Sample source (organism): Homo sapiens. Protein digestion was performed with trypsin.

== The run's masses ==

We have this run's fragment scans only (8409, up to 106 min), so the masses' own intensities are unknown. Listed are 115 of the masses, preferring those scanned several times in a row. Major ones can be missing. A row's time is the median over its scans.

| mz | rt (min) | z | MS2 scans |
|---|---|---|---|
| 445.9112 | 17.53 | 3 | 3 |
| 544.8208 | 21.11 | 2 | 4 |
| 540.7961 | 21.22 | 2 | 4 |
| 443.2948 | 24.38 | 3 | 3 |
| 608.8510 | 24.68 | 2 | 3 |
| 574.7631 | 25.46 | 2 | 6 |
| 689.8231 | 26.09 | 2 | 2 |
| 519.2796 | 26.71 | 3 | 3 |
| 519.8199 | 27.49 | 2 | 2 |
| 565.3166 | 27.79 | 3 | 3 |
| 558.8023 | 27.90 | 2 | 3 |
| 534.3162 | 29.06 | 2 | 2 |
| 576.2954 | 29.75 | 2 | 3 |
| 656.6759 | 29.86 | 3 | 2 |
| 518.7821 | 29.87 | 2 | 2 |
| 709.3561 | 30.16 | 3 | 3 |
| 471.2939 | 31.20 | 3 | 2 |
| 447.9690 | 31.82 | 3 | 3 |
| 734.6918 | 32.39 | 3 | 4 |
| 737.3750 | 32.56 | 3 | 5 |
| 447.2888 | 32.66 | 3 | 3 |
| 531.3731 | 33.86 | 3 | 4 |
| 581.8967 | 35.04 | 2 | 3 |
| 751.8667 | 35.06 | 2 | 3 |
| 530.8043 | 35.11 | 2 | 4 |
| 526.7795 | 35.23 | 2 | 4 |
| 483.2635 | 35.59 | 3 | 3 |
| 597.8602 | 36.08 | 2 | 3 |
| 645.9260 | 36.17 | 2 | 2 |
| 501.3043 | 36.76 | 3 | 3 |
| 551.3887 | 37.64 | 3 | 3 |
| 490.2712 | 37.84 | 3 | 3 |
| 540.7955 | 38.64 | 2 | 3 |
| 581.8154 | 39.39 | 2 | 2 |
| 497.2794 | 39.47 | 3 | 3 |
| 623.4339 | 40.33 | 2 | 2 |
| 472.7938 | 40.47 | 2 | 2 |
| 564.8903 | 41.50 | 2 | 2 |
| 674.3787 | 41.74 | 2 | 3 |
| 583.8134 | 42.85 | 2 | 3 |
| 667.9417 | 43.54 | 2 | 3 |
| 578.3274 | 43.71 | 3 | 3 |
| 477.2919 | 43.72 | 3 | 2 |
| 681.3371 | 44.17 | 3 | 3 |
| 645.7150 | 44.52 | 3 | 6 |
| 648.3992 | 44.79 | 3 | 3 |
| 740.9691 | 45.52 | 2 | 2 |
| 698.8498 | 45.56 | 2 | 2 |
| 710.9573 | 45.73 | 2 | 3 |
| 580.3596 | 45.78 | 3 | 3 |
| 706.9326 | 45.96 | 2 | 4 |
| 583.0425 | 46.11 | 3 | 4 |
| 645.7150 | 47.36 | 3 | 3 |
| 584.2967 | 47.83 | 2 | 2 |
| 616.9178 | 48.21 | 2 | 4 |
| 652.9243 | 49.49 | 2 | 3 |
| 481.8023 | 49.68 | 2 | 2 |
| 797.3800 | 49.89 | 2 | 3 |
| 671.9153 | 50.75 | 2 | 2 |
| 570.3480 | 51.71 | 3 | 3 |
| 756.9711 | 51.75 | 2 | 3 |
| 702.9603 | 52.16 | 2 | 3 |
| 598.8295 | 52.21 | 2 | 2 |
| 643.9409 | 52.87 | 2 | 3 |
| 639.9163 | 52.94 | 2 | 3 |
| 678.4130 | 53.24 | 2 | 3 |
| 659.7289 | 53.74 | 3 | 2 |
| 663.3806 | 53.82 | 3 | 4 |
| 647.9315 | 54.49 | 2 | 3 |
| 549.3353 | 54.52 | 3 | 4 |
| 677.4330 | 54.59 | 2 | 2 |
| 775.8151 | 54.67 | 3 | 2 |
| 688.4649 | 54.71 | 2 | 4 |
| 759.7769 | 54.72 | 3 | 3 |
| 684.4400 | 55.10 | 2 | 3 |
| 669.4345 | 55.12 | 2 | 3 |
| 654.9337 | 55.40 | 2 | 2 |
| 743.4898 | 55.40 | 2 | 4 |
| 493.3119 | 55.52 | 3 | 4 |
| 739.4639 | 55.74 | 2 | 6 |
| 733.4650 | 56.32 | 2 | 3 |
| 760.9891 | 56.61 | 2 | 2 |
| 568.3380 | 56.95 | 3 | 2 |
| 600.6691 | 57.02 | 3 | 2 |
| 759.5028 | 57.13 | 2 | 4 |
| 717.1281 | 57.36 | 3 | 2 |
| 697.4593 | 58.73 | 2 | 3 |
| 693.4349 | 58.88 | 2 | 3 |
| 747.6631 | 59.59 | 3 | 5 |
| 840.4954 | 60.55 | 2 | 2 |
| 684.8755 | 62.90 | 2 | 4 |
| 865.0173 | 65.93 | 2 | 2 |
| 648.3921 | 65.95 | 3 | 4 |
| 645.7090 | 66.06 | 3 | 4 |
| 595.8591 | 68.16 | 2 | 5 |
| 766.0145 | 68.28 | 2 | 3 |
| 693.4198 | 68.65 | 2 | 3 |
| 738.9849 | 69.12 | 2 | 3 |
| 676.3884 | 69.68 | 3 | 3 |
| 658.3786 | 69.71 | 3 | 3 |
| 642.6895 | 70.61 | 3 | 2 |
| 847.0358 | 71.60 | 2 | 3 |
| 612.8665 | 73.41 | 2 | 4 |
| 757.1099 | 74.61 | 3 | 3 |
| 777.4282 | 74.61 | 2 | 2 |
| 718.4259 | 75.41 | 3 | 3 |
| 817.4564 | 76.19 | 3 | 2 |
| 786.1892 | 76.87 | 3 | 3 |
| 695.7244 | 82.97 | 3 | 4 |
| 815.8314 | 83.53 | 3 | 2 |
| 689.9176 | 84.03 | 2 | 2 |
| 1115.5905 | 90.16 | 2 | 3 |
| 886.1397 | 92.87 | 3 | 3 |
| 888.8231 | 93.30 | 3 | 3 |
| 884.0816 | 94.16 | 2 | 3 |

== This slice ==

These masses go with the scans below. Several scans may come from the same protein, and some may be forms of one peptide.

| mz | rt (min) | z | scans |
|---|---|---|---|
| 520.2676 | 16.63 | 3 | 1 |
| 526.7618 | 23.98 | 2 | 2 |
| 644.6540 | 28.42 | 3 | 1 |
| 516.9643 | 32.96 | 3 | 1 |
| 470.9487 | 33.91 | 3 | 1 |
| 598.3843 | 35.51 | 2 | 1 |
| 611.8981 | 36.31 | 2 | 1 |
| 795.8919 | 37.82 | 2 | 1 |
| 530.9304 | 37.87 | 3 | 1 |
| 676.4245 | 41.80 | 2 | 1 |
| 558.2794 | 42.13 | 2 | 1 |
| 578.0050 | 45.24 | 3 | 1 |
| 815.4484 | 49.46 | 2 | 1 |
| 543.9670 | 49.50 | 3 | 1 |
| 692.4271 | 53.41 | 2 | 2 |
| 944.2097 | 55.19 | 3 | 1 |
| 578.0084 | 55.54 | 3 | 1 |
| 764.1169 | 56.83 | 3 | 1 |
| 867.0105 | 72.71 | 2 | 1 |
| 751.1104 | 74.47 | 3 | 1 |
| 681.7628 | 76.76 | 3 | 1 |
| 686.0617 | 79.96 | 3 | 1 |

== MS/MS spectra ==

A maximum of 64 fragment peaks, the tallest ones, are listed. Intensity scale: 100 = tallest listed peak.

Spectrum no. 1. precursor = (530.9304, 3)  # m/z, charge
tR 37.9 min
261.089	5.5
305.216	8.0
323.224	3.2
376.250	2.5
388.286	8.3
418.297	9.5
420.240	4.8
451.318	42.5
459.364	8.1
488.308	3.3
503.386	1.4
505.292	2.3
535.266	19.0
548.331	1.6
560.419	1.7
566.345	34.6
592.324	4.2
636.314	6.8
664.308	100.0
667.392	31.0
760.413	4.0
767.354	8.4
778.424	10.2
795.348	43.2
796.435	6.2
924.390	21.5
First choice: (tmtpro)-DDEMETDK(tmtpro) (prob. 0.99)
Assignments:
| m/z | ion |
|---|---|
| 451.318 | y1 |
| 566.345 | y2 |
| 667.392 | y3 |
| 796.435 | y4 |
| 420.240 | b1 |
| 535.266 | b2 |
| 664.308 | b3 |
| 795.348 | b4 |
| 924.390 | b5 |
| 548.331 | y2-H2O |
| 778.424 | y4-H2O |
| 636.314 | a3 |
| 767.354 | a4 |
| 261.089 | internal-EM |

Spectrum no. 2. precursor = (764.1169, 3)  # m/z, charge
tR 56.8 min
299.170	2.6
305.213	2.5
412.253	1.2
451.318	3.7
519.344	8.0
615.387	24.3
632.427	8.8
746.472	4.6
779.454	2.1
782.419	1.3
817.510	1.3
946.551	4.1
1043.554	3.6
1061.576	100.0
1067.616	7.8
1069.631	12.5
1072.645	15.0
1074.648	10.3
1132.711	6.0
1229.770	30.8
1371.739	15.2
First choice: (tmtpro)-TLINAEDPPMVVVRK(tmtpro) (prob. 0.99)
Assignments:
| m/z | ion |
|---|---|
| 451.318 | y1 |
| 1132.711 | y7 |
| 1229.770 | y8 |
| 615.387 | y8++ |
| 519.344 | b2 |
| 632.427 | b3 |
| 746.472 | b4 |
| 817.510 | b5 |
| 946.551 | b6 |
| 1061.576 | b7 |
| 299.170 | internal-INA |
| 412.253 | internal-LINA |
| 305.213 | cleaved tag |

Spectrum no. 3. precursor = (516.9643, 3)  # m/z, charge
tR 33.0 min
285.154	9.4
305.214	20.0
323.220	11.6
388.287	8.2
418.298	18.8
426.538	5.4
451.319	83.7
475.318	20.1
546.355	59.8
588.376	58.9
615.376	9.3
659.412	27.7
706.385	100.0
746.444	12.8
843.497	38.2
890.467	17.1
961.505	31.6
First choice: (tmtpro)-IGAC(cam)PSAHK(tmtpro) (prob. 0.99)
Assignments:
| m/z | ion |
|---|---|
| 451.319 | y1 |
| 588.376 | y2 |
| 659.412 | y3 |
| 746.444 | y4 |
| 843.497 | y5 |
| 418.298 | b1 |
| 475.318 | b2 |
| 546.355 | b3 |
| 706.385 | b4 |
| 890.467 | b6 |
| 961.505 | b7 |
| 305.214 | cleaved tag |

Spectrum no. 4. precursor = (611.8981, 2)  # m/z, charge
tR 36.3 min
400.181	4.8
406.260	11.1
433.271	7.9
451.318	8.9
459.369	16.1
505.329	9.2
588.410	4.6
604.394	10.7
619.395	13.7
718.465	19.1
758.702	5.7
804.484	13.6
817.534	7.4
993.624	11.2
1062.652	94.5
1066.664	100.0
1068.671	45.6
First choice: (tmtpro)-TVVFLALR (prob. 0.45)
Assignments:
| m/z | ion |
|---|---|
| 619.395 | y5 |
| 718.465 | y6 |
| 817.534 | y7 |
| 406.260 | b1 |
| 505.329 | b2 |
| 604.394 | b3 |

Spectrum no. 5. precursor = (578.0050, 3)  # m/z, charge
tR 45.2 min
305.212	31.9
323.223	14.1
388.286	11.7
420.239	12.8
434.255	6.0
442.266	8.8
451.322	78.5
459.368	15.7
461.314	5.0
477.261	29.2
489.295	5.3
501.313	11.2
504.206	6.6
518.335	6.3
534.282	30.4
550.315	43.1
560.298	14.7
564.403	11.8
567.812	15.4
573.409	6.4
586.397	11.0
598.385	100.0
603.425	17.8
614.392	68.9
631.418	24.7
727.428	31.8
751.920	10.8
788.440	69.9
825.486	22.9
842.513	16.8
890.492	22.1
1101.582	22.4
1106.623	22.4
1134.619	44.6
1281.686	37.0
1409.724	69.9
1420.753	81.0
First choice: (tmtpro)-RGIPNYEFK(tmtpro) (prob. 0.99)
Assignments:
| m/z | ion |
|---|---|
| 451.322 | y1 |
| 598.385 | y2 |
| 727.428 | y3 |
| 890.492 | y4 |
| 1101.582 | y6 |
| 461.314 | b1 |
| 518.335 | b2 |
| 631.418 | b3 |
| 842.513 | b5 |
| 1134.619 | b7 |
| 567.812 | b7++ |
| 1281.686 | b8 |
| 501.313 | b2-NH3 |
| 614.392 | b3-NH3 |
| 825.486 | b5-NH3 |
| 603.425 | a3 |
| 1106.623 | a7 |
| 504.206 | internal-PNYE |
| 305.212 | cleaved tag |

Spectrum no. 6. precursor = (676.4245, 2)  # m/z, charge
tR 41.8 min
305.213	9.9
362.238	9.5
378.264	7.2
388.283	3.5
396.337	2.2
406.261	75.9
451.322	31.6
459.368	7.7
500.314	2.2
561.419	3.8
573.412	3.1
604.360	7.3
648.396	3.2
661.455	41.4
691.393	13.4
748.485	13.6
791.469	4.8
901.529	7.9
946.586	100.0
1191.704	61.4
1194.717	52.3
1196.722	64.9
First choice: (tmtpro)-TPTSPIK(tmtpro) (prob. 0.55) or (tmtpro)-TPTSPLK(tmtpro) (prob. 0.40)
I/L variants: identical fragment masses.
Assignments (first sequence):
| m/z | ion |
|---|---|
| 451.322 | y1 |
| 661.455 | y3 |
| 748.485 | y4 |
| 946.586 | y6 |
| 406.261 | b1 |
| 604.360 | b3 |
| 691.393 | b4 |
| 901.529 | b6 |
| 378.264 | a1 |
| 305.213 | cleaved tag |

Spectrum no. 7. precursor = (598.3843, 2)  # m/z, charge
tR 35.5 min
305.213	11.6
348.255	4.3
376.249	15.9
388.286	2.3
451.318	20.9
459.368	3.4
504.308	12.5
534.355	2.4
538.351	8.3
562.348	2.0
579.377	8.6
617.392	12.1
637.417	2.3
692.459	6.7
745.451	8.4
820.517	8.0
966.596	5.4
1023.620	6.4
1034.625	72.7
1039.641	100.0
First choice: no confident match

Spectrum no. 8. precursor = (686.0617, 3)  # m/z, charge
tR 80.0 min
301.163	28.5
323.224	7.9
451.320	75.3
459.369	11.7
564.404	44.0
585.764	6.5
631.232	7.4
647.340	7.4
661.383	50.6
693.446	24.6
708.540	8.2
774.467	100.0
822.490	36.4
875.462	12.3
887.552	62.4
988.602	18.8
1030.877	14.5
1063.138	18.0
First choice: (tmtpro)-LNELLTNMEELK(tmtpro) via the M+1 peak (prob. 0.99)
Assignments:
| m/z | ion |
|---|---|
| 451.320 | y1 |
| 564.404 | y2 |
| 693.446 | y3 |
| 822.490 | y4 |
| 661.383 | b3 |
| 774.467 | b4 |
| 887.552 | b5 |
| 988.602 | b6 |

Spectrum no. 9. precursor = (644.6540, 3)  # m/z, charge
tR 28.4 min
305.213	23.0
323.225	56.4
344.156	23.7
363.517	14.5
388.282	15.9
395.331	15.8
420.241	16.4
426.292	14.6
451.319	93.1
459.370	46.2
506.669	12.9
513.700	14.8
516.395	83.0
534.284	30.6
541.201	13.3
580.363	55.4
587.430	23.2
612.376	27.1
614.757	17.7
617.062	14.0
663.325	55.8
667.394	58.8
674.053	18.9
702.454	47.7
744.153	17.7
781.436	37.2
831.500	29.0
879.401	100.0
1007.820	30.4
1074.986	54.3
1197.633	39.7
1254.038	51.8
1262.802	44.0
First choice: (tmtpro)-DNETDQGSNSEK(tmtpro) (prob. 0.98)
Assignments:
| m/z | ion |
|---|---|
| 451.319 | y1 |
| 580.363 | y2 |
| 667.394 | y3 |
| 781.436 | y4 |
| 420.241 | b1 |
| 534.284 | b2 |
| 663.325 | b3 |
| 879.401 | b5 |
| 305.213 | cleaved tag |

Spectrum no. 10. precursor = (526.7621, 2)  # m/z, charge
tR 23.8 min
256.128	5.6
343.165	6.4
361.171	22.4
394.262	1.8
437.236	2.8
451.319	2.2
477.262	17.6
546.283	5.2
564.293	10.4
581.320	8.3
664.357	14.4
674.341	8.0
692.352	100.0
First choice: (tmtpro)-GDSQPSAS (prob. 0.90)
Assignments:
| m/z | ion |
|---|---|
| 361.171 | y4 |
| 477.262 | b2 |
| 564.293 | b3 |
| 692.352 | b4 |
| 343.165 | y4-H2O |
| 546.283 | b3-H2O |
| 674.341 | b4-H2O |
| 664.357 | a4 |
| 256.128 | internal-PSA |

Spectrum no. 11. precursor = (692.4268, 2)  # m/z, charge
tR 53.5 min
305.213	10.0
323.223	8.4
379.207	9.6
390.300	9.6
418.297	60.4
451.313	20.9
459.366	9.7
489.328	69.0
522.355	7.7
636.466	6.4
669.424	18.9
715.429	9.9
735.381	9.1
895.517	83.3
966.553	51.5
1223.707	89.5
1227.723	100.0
First choice: (tmtpro)-LAPEFAK(tmtpro) (prob. 0.99)
Assignments:
| m/z | ion |
|---|---|
| 451.313 | y1 |
| 522.355 | y2 |
| 669.424 | y3 |
| 895.517 | y5 |
| 966.553 | y6 |
| 418.297 | b1 |
| 489.328 | b2 |
| 715.429 | b4 |
| 390.300 | a1 |
| 305.213 | cleaved tag |

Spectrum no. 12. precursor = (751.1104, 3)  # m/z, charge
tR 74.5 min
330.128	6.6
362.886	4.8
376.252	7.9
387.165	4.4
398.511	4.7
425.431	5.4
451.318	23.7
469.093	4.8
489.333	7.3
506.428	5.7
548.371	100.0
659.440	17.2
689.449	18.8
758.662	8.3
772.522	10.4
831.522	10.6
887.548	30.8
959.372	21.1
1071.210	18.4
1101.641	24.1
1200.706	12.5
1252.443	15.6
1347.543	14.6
First choice: (tmtpro)-AIGLLDVDVYGPSVPK(tmtpro) (prob. 0.99)
Assignments:
| m/z | ion |
|---|---|
| 451.318 | y1 |
| 548.371 | y2 |
| 831.522 | y5 |
| 376.252 | b1 |
| 489.333 | b2 |
| 659.440 | b4 |
| 772.522 | b5 |
| 887.548 | b6 |
| 1101.641 | b8 |
| 1200.706 | b9 |
| 330.128 | internal-DVD |

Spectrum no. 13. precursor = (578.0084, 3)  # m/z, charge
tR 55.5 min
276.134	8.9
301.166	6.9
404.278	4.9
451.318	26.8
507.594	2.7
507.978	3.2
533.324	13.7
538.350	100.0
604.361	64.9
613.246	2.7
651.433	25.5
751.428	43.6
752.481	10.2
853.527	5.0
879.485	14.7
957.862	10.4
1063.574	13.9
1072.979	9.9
First choice: (tmtpro)-VEAFQTTISK(tmtpro) (prob. 0.99)
Assignments:
| m/z | ion |
|---|---|
| 451.318 | y1 |
| 538.350 | y2 |
| 651.433 | y3 |
| 752.481 | y4 |
| 853.527 | y5 |
| 404.278 | b1 |
| 533.324 | b2 |
| 604.361 | b3 |
| 751.428 | b4 |
| 879.485 | b5 |
| 1063.574 | b7-H2O |
| 276.134 | internal-FQ |

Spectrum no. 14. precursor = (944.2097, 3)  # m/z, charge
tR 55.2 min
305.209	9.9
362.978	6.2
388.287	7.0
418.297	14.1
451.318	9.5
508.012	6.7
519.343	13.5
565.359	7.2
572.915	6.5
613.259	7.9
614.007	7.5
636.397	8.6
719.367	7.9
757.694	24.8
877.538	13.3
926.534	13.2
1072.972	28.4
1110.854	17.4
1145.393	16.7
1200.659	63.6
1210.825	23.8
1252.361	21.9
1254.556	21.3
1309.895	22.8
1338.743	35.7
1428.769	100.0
First choice: (tmtpro)-LTPQGQRDLDRIAGQVAAANK(tmtpro) (prob. 0.90)
Assignments:
| m/z | ion |
|---|---|
| 451.318 | y1 |
| 565.359 | y2 |
| 636.397 | y3 |
| 877.538 | y6 |
| 418.297 | b1 |
| 519.343 | b2 |
| 1200.659 | b8 |
| 1428.769 | b10 |

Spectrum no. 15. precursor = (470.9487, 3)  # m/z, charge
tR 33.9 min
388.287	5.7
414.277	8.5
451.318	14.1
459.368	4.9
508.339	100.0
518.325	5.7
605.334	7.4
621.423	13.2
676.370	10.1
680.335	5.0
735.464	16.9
First choice: (tmtpro)-HYANIGK(tmtpro) (prob. 0.99)
Assignments:
| m/z | ion |
|---|---|
| 451.318 | y1 |
| 508.339 | y2 |
| 621.423 | y3 |
| 735.464 | y4 |
| 605.334 | b2 |
| 676.370 | b3 |
| 414.277 | a1 |

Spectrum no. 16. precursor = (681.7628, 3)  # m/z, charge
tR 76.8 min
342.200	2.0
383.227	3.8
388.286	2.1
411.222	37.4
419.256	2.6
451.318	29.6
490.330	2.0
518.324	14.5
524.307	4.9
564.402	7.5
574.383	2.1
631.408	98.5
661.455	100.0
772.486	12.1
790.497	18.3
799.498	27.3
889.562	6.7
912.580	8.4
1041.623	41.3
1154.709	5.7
First choice: (tmtpro)-NVIPALELVEPIK(tmtpro) (prob. 0.99)
Assignments:
| m/z | ion |
|---|---|
| 451.318 | y1 |
| 564.402 | y2 |
| 661.455 | y3 |
| 790.497 | y4 |
| 889.562 | y5 |
| 419.256 | b1 |
| 518.324 | b2 |
| 631.408 | b3 |
| 799.498 | b5 |
| 912.580 | b6 |
| 1041.623 | b7 |
| 1154.709 | b8 |
| 772.486 | y4-H2O |
| 490.330 | a2 |
| 342.200 | internal-ELV |
| 411.222 | internal-PALE |
| 524.307 | internal-PALEL |

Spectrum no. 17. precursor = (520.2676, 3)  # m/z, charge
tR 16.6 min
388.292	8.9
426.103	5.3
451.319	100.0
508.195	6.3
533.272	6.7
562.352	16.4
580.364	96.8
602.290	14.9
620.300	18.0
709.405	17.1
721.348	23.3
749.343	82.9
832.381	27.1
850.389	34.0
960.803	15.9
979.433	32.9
First choice: TRTSSSETEEK(tmtpro) (prob. 0.99)
Assignments:
| m/z | ion |
|---|---|
| 451.319 | y1 |
| 580.364 | y2 |
| 709.405 | y3 |
| 533.272 | b5 |
| 620.300 | b6 |
| 749.343 | b7 |
| 850.389 | b8 |
| 979.433 | b9 |
| 562.352 | y2-H2O |
| 602.290 | b6-H2O |
| 832.381 | b8-H2O |
| 721.348 | a7 |

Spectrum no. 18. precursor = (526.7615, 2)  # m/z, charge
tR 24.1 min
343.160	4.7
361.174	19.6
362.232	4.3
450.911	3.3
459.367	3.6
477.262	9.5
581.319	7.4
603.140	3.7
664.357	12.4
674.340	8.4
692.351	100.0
Same precursor as scan 10 and at about the same time. The peaks in common include scan 10's b2, b4 and y4.
First choice: (tmtpro)-GDSQPSAS (prob. 0.90)
Assignments:
| m/z | ion |
|---|---|
| 361.174 | y4 |
| 362.232 | b1 |
| 477.262 | b2 |
| 692.351 | b4 |
| 343.160 | y4-H2O |
| 674.340 | b4-H2O |
| 664.357 | a4 |

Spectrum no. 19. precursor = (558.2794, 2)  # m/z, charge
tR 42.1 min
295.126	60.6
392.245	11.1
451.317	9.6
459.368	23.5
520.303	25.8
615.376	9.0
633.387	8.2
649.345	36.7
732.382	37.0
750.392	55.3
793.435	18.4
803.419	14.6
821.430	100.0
First choice: (tmtpro)-SQETAFE (prob. 0.99)
Assignments:
| m/z | ion |
|---|---|
| 295.126 | y2 |
| 392.245 | b1 |
| 520.303 | b2 |
| 649.345 | b3 |
| 750.392 | b4 |
| 821.430 | b5 |
| 732.382 | b4-H2O |
| 803.419 | b5-H2O |
| 793.435 | a5 |

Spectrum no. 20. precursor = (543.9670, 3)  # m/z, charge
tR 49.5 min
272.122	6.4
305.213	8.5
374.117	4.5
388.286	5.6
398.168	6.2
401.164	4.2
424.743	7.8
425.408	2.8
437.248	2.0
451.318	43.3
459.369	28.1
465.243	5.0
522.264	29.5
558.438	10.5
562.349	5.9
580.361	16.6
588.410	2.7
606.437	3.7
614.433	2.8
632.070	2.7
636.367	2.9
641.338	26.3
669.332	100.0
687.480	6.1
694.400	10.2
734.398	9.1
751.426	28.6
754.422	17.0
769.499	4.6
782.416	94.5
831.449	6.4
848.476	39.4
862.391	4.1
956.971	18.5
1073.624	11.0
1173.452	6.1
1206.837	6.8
First choice: (tmtpro)-C(cam)GFLPGNEK(tmtpro) (prob. 0.99)
Assignments:
| m/z | ion |
|---|---|
| 451.318 | y1 |
| 580.361 | y2 |
| 694.400 | y3 |
| 751.426 | y4 |
| 848.476 | y5 |
| 424.743 | y5++ |
| 465.243 | b1 |
| 522.264 | b2 |
| 669.332 | b3 |
| 782.416 | b4 |
| 562.349 | y2-H2O |
| 734.398 | y4-NH3 |
| 831.449 | y5-NH3 |
| 437.248 | a1 |
| 641.338 | a3 |
| 754.422 | a4 |
| 398.168 | internal-PGNE |
| 305.213 | cleaved tag |

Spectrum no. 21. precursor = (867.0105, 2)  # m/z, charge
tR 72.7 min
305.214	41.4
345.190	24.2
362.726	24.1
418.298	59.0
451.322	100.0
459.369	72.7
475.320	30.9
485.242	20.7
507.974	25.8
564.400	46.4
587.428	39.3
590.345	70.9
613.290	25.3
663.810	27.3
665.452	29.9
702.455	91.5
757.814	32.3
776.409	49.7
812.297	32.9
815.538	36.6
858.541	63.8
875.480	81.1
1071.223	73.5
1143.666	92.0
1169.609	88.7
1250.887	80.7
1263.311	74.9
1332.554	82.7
First choice: (tmtpro)-LGDGEVFFLK(tmtpro) (prob. 0.99)
Assignments:
| m/z | ion |
|---|---|
| 451.322 | y1 |
| 564.400 | y2 |
| 858.541 | y4 |
| 1143.666 | y7 |
| 418.298 | b1 |
| 475.320 | b2 |
| 590.345 | b3 |
| 776.409 | b5 |
| 875.480 | b6 |
| 1169.609 | b8 |
| 305.214 | cleaved tag |

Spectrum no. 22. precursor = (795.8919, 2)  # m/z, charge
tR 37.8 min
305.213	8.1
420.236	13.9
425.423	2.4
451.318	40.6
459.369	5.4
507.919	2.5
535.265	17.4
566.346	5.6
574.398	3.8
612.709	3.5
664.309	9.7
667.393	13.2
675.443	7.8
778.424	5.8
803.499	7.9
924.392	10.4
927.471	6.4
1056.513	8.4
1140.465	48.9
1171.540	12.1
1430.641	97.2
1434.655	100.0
Same neutral mass as scan 1, at another charge and at about the same time. Recurring here: scan 1's b1, b2, b3, b5, y1, y2 and y3.
First choice: (tmtpro)-DDEMETDK(tmtpro) (prob. 0.99)
Assignments:
| m/z | ion |
|---|---|
| 451.318 | y1 |
| 566.346 | y2 |
| 667.393 | y3 |
| 927.471 | y5 |
| 1056.513 | y6 |
| 1171.540 | y7 |
| 420.236 | b1 |
| 535.265 | b2 |
| 664.309 | b3 |
| 924.392 | b5 |
| 1140.465 | b7 |
| 778.424 | y4-H2O |
| 305.213 | cleaved tag |

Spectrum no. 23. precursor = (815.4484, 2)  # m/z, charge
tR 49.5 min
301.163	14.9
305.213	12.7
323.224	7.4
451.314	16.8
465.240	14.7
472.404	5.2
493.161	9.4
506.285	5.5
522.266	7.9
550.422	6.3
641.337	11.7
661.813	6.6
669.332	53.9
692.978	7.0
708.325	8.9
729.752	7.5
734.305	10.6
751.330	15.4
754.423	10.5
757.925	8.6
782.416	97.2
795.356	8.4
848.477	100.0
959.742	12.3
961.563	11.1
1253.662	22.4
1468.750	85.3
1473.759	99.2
Same neutral mass as scan 20, in a different charge state and at about the same time. Recurring here: that scan's b1, b2, b3, b4, y1 and y5.
First choice: (tmtpro)-C(cam)GFLPGNEK(tmtpro) (prob. 0.98)
Assignments:
| m/z | ion |
|---|---|
| 451.314 | y1 |
| 848.477 | y5 |
| 961.563 | y6 |
| 465.240 | b1 |
| 522.266 | b2 |
| 669.332 | b3 |
| 782.416 | b4 |
| 641.337 | a3 |
| 754.423 | a4 |
| 305.213 | cleaved tag |

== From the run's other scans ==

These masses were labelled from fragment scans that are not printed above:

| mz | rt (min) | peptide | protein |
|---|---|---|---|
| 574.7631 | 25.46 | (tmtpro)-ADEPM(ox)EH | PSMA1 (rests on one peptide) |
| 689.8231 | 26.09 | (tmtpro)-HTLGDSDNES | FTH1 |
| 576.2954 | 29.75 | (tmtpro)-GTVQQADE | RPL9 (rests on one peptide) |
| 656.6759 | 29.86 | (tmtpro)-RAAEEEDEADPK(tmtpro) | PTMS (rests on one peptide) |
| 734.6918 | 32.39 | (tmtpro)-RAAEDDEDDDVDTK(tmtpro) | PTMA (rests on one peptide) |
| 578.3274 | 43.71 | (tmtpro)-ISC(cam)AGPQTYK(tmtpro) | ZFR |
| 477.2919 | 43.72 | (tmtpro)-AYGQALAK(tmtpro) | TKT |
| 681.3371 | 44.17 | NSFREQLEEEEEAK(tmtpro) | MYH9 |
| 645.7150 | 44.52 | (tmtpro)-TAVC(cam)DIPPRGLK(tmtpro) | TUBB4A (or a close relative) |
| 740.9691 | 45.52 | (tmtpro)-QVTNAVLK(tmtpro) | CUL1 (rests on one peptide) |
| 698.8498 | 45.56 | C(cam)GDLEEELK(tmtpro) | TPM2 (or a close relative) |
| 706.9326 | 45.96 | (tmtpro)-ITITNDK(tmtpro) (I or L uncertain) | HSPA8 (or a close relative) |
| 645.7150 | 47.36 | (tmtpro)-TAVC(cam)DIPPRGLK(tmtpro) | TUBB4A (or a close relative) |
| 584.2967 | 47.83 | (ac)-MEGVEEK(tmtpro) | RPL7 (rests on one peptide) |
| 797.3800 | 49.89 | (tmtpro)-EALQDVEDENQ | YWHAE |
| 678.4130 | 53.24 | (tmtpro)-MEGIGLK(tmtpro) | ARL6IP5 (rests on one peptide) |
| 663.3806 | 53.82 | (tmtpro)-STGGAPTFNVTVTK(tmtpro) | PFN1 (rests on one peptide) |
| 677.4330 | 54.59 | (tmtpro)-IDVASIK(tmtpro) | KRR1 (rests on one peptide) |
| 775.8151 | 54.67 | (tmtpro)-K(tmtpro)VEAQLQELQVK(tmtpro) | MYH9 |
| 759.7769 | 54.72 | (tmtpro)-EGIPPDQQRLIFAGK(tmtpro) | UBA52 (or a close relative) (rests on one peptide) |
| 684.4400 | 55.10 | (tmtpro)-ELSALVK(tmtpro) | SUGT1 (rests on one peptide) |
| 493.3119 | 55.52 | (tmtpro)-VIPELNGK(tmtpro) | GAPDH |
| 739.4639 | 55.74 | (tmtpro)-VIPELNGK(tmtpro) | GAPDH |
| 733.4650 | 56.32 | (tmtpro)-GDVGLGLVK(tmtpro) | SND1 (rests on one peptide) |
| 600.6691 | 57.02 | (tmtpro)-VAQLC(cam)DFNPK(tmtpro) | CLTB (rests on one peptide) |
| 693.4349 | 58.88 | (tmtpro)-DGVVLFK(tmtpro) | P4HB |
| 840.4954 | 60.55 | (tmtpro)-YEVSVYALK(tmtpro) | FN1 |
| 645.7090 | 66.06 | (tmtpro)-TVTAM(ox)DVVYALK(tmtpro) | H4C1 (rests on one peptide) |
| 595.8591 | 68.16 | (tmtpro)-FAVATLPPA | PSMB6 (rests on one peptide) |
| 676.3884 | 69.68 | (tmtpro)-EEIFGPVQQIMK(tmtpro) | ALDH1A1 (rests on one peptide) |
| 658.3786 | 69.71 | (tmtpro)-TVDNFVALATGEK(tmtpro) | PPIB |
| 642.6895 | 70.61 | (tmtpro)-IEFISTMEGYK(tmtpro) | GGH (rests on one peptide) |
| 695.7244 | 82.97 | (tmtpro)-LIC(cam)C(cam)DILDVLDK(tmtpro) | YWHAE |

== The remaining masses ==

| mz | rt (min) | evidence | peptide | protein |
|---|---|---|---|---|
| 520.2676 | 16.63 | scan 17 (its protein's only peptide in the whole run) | TRTSSSETEEK(tmtpro) | CD2AP (rests on one peptide) |
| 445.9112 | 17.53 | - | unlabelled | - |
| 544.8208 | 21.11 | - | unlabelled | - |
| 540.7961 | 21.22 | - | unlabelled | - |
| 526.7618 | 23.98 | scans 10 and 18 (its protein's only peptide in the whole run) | (tmtpro)-GDSQPSAS | OCIAD2 (rests on one peptide) |
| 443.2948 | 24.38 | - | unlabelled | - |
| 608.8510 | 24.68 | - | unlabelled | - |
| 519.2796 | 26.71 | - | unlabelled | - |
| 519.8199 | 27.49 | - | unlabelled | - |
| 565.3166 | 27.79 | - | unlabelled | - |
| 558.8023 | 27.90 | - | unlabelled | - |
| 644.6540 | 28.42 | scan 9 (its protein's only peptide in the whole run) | (tmtpro)-DNETDQGSNSEK(tmtpro) | ARID5B (rests on one peptide) |
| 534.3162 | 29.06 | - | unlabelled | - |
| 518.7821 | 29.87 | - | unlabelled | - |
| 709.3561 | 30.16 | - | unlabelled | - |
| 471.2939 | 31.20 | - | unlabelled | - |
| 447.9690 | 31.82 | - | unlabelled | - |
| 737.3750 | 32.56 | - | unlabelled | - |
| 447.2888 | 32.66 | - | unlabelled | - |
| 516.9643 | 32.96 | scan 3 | (tmtpro)-IGAC(cam)PSAHK(tmtpro) | PSAP |
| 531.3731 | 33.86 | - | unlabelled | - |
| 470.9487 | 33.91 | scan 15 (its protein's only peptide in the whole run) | (tmtpro)-HYANIGK(tmtpro) | RMDN2 (rests on one peptide) |
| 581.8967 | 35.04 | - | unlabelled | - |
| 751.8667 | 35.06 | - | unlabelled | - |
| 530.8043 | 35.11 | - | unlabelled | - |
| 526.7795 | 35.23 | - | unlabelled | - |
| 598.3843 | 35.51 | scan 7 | unlabelled | - |
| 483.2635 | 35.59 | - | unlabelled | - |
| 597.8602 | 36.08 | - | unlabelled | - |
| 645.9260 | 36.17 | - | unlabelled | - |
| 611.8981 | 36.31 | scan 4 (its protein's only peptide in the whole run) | (tmtpro)-TVVFLALR (only a guess) | TAS1R1, if the peptide is right (rests on one peptide) |
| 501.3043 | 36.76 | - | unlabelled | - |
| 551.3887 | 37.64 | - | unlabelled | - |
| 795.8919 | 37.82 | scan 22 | (tmtpro)-DDEMETDK(tmtpro) | PSME2 |
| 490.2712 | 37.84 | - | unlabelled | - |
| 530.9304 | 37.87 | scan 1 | (tmtpro)-DDEMETDK(tmtpro) | PSME2 |
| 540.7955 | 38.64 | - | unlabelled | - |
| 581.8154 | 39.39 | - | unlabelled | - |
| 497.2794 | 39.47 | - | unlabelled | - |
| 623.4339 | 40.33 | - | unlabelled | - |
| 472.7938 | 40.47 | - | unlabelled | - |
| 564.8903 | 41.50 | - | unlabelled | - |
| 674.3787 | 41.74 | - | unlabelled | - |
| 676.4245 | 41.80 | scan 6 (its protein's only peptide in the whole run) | (tmtpro)-TPTSPIK(tmtpro) (I or L uncertain) | PPP1R12A (or a close relative) (rests on one peptide) |
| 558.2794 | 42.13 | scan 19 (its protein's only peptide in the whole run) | (tmtpro)-SQETAFE | UBE2G1 (rests on one peptide) |
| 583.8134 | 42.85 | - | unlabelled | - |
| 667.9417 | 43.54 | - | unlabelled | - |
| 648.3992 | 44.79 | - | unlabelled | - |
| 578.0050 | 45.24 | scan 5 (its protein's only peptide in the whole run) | (tmtpro)-RGIPNYEFK(tmtpro) | UFD1 (rests on one peptide) |
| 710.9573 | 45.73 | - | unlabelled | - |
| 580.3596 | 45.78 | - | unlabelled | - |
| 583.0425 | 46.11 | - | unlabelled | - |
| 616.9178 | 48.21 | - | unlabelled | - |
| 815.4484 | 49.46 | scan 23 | (tmtpro)-C(cam)GFLPGNEK(tmtpro) | PSME2 |
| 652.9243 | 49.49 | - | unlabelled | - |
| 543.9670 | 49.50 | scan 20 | (tmtpro)-C(cam)GFLPGNEK(tmtpro) | PSME2 |
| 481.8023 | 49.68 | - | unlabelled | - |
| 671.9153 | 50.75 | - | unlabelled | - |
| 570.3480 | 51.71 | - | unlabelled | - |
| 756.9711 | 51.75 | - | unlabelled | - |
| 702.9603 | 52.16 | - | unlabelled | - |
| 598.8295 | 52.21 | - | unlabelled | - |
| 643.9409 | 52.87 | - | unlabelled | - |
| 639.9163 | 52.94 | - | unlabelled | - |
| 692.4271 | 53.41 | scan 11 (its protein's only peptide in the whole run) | (tmtpro)-LAPEFAK(tmtpro) | PRDX6 (rests on one peptide) |
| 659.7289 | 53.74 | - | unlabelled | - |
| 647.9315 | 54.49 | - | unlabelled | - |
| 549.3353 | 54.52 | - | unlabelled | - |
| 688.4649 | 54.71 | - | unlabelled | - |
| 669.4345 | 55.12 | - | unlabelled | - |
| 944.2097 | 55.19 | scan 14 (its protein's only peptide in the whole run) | (tmtpro)-LTPQGQRDLDRIAGQVAAANK(tmtpro) | RPS19 (rests on one peptide) |
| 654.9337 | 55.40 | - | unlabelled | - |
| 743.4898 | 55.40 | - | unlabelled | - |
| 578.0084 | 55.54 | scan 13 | (tmtpro)-VEAFQTTISK(tmtpro) | PSME2 |
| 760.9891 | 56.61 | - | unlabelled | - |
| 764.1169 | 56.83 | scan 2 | (tmtpro)-TLINAEDPPMVVVRK(tmtpro) | IQGAP1 |
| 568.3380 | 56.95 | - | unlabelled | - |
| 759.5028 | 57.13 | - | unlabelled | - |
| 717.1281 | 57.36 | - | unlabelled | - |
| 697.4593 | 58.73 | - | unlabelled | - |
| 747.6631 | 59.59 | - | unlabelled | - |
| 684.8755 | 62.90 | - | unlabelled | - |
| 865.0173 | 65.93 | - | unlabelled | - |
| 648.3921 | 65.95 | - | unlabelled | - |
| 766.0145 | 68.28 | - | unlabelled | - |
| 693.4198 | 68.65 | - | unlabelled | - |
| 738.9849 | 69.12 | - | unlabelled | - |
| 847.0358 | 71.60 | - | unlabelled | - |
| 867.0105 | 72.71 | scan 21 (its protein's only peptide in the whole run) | (tmtpro)-LGDGEVFFLK(tmtpro) | ARHGAP10 (rests on one peptide) |
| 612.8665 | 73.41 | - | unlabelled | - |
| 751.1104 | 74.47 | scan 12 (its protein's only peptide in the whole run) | (tmtpro)-AIGLLDVDVYGPSVPK(tmtpro) | NUBPL (rests on one peptide) |
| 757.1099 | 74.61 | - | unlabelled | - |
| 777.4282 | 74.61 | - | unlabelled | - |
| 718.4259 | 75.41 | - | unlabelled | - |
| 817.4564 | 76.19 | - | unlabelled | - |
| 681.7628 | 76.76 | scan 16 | (tmtpro)-NVIPALELVEPIK(tmtpro) | PSAP |
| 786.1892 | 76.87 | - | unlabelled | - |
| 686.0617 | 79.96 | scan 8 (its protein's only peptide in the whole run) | (tmtpro)-LNELLTNMEELK(tmtpro) via the M+1 peak | RMDN2 (rests on one peptide) |
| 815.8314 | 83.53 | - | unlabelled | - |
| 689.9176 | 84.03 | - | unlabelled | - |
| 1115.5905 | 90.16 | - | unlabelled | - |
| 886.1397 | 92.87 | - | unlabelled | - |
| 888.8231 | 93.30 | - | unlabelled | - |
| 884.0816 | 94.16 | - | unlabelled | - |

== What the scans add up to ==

- Scans 1, 13, 20, 22 and 23: 3 peptides of Proteasome activator complex subunit 2 (PSME2, Q9UL46). These scans cover residues 75-82, 91-99 and 157-166 of its 239 residues.
- Scans 3 and 16: 2 peptides of Prosaposin (PSAP, P07602). These scans cover residues 291-303 and 479-487 of its 524 residues.
- Scans 8 and 15: 2 peptides of Regulator of microtubule dynamics protein 2 (RMDN2, Q96LZ7). These scans cover residues 79-90 and 239-245 of its 410 residues.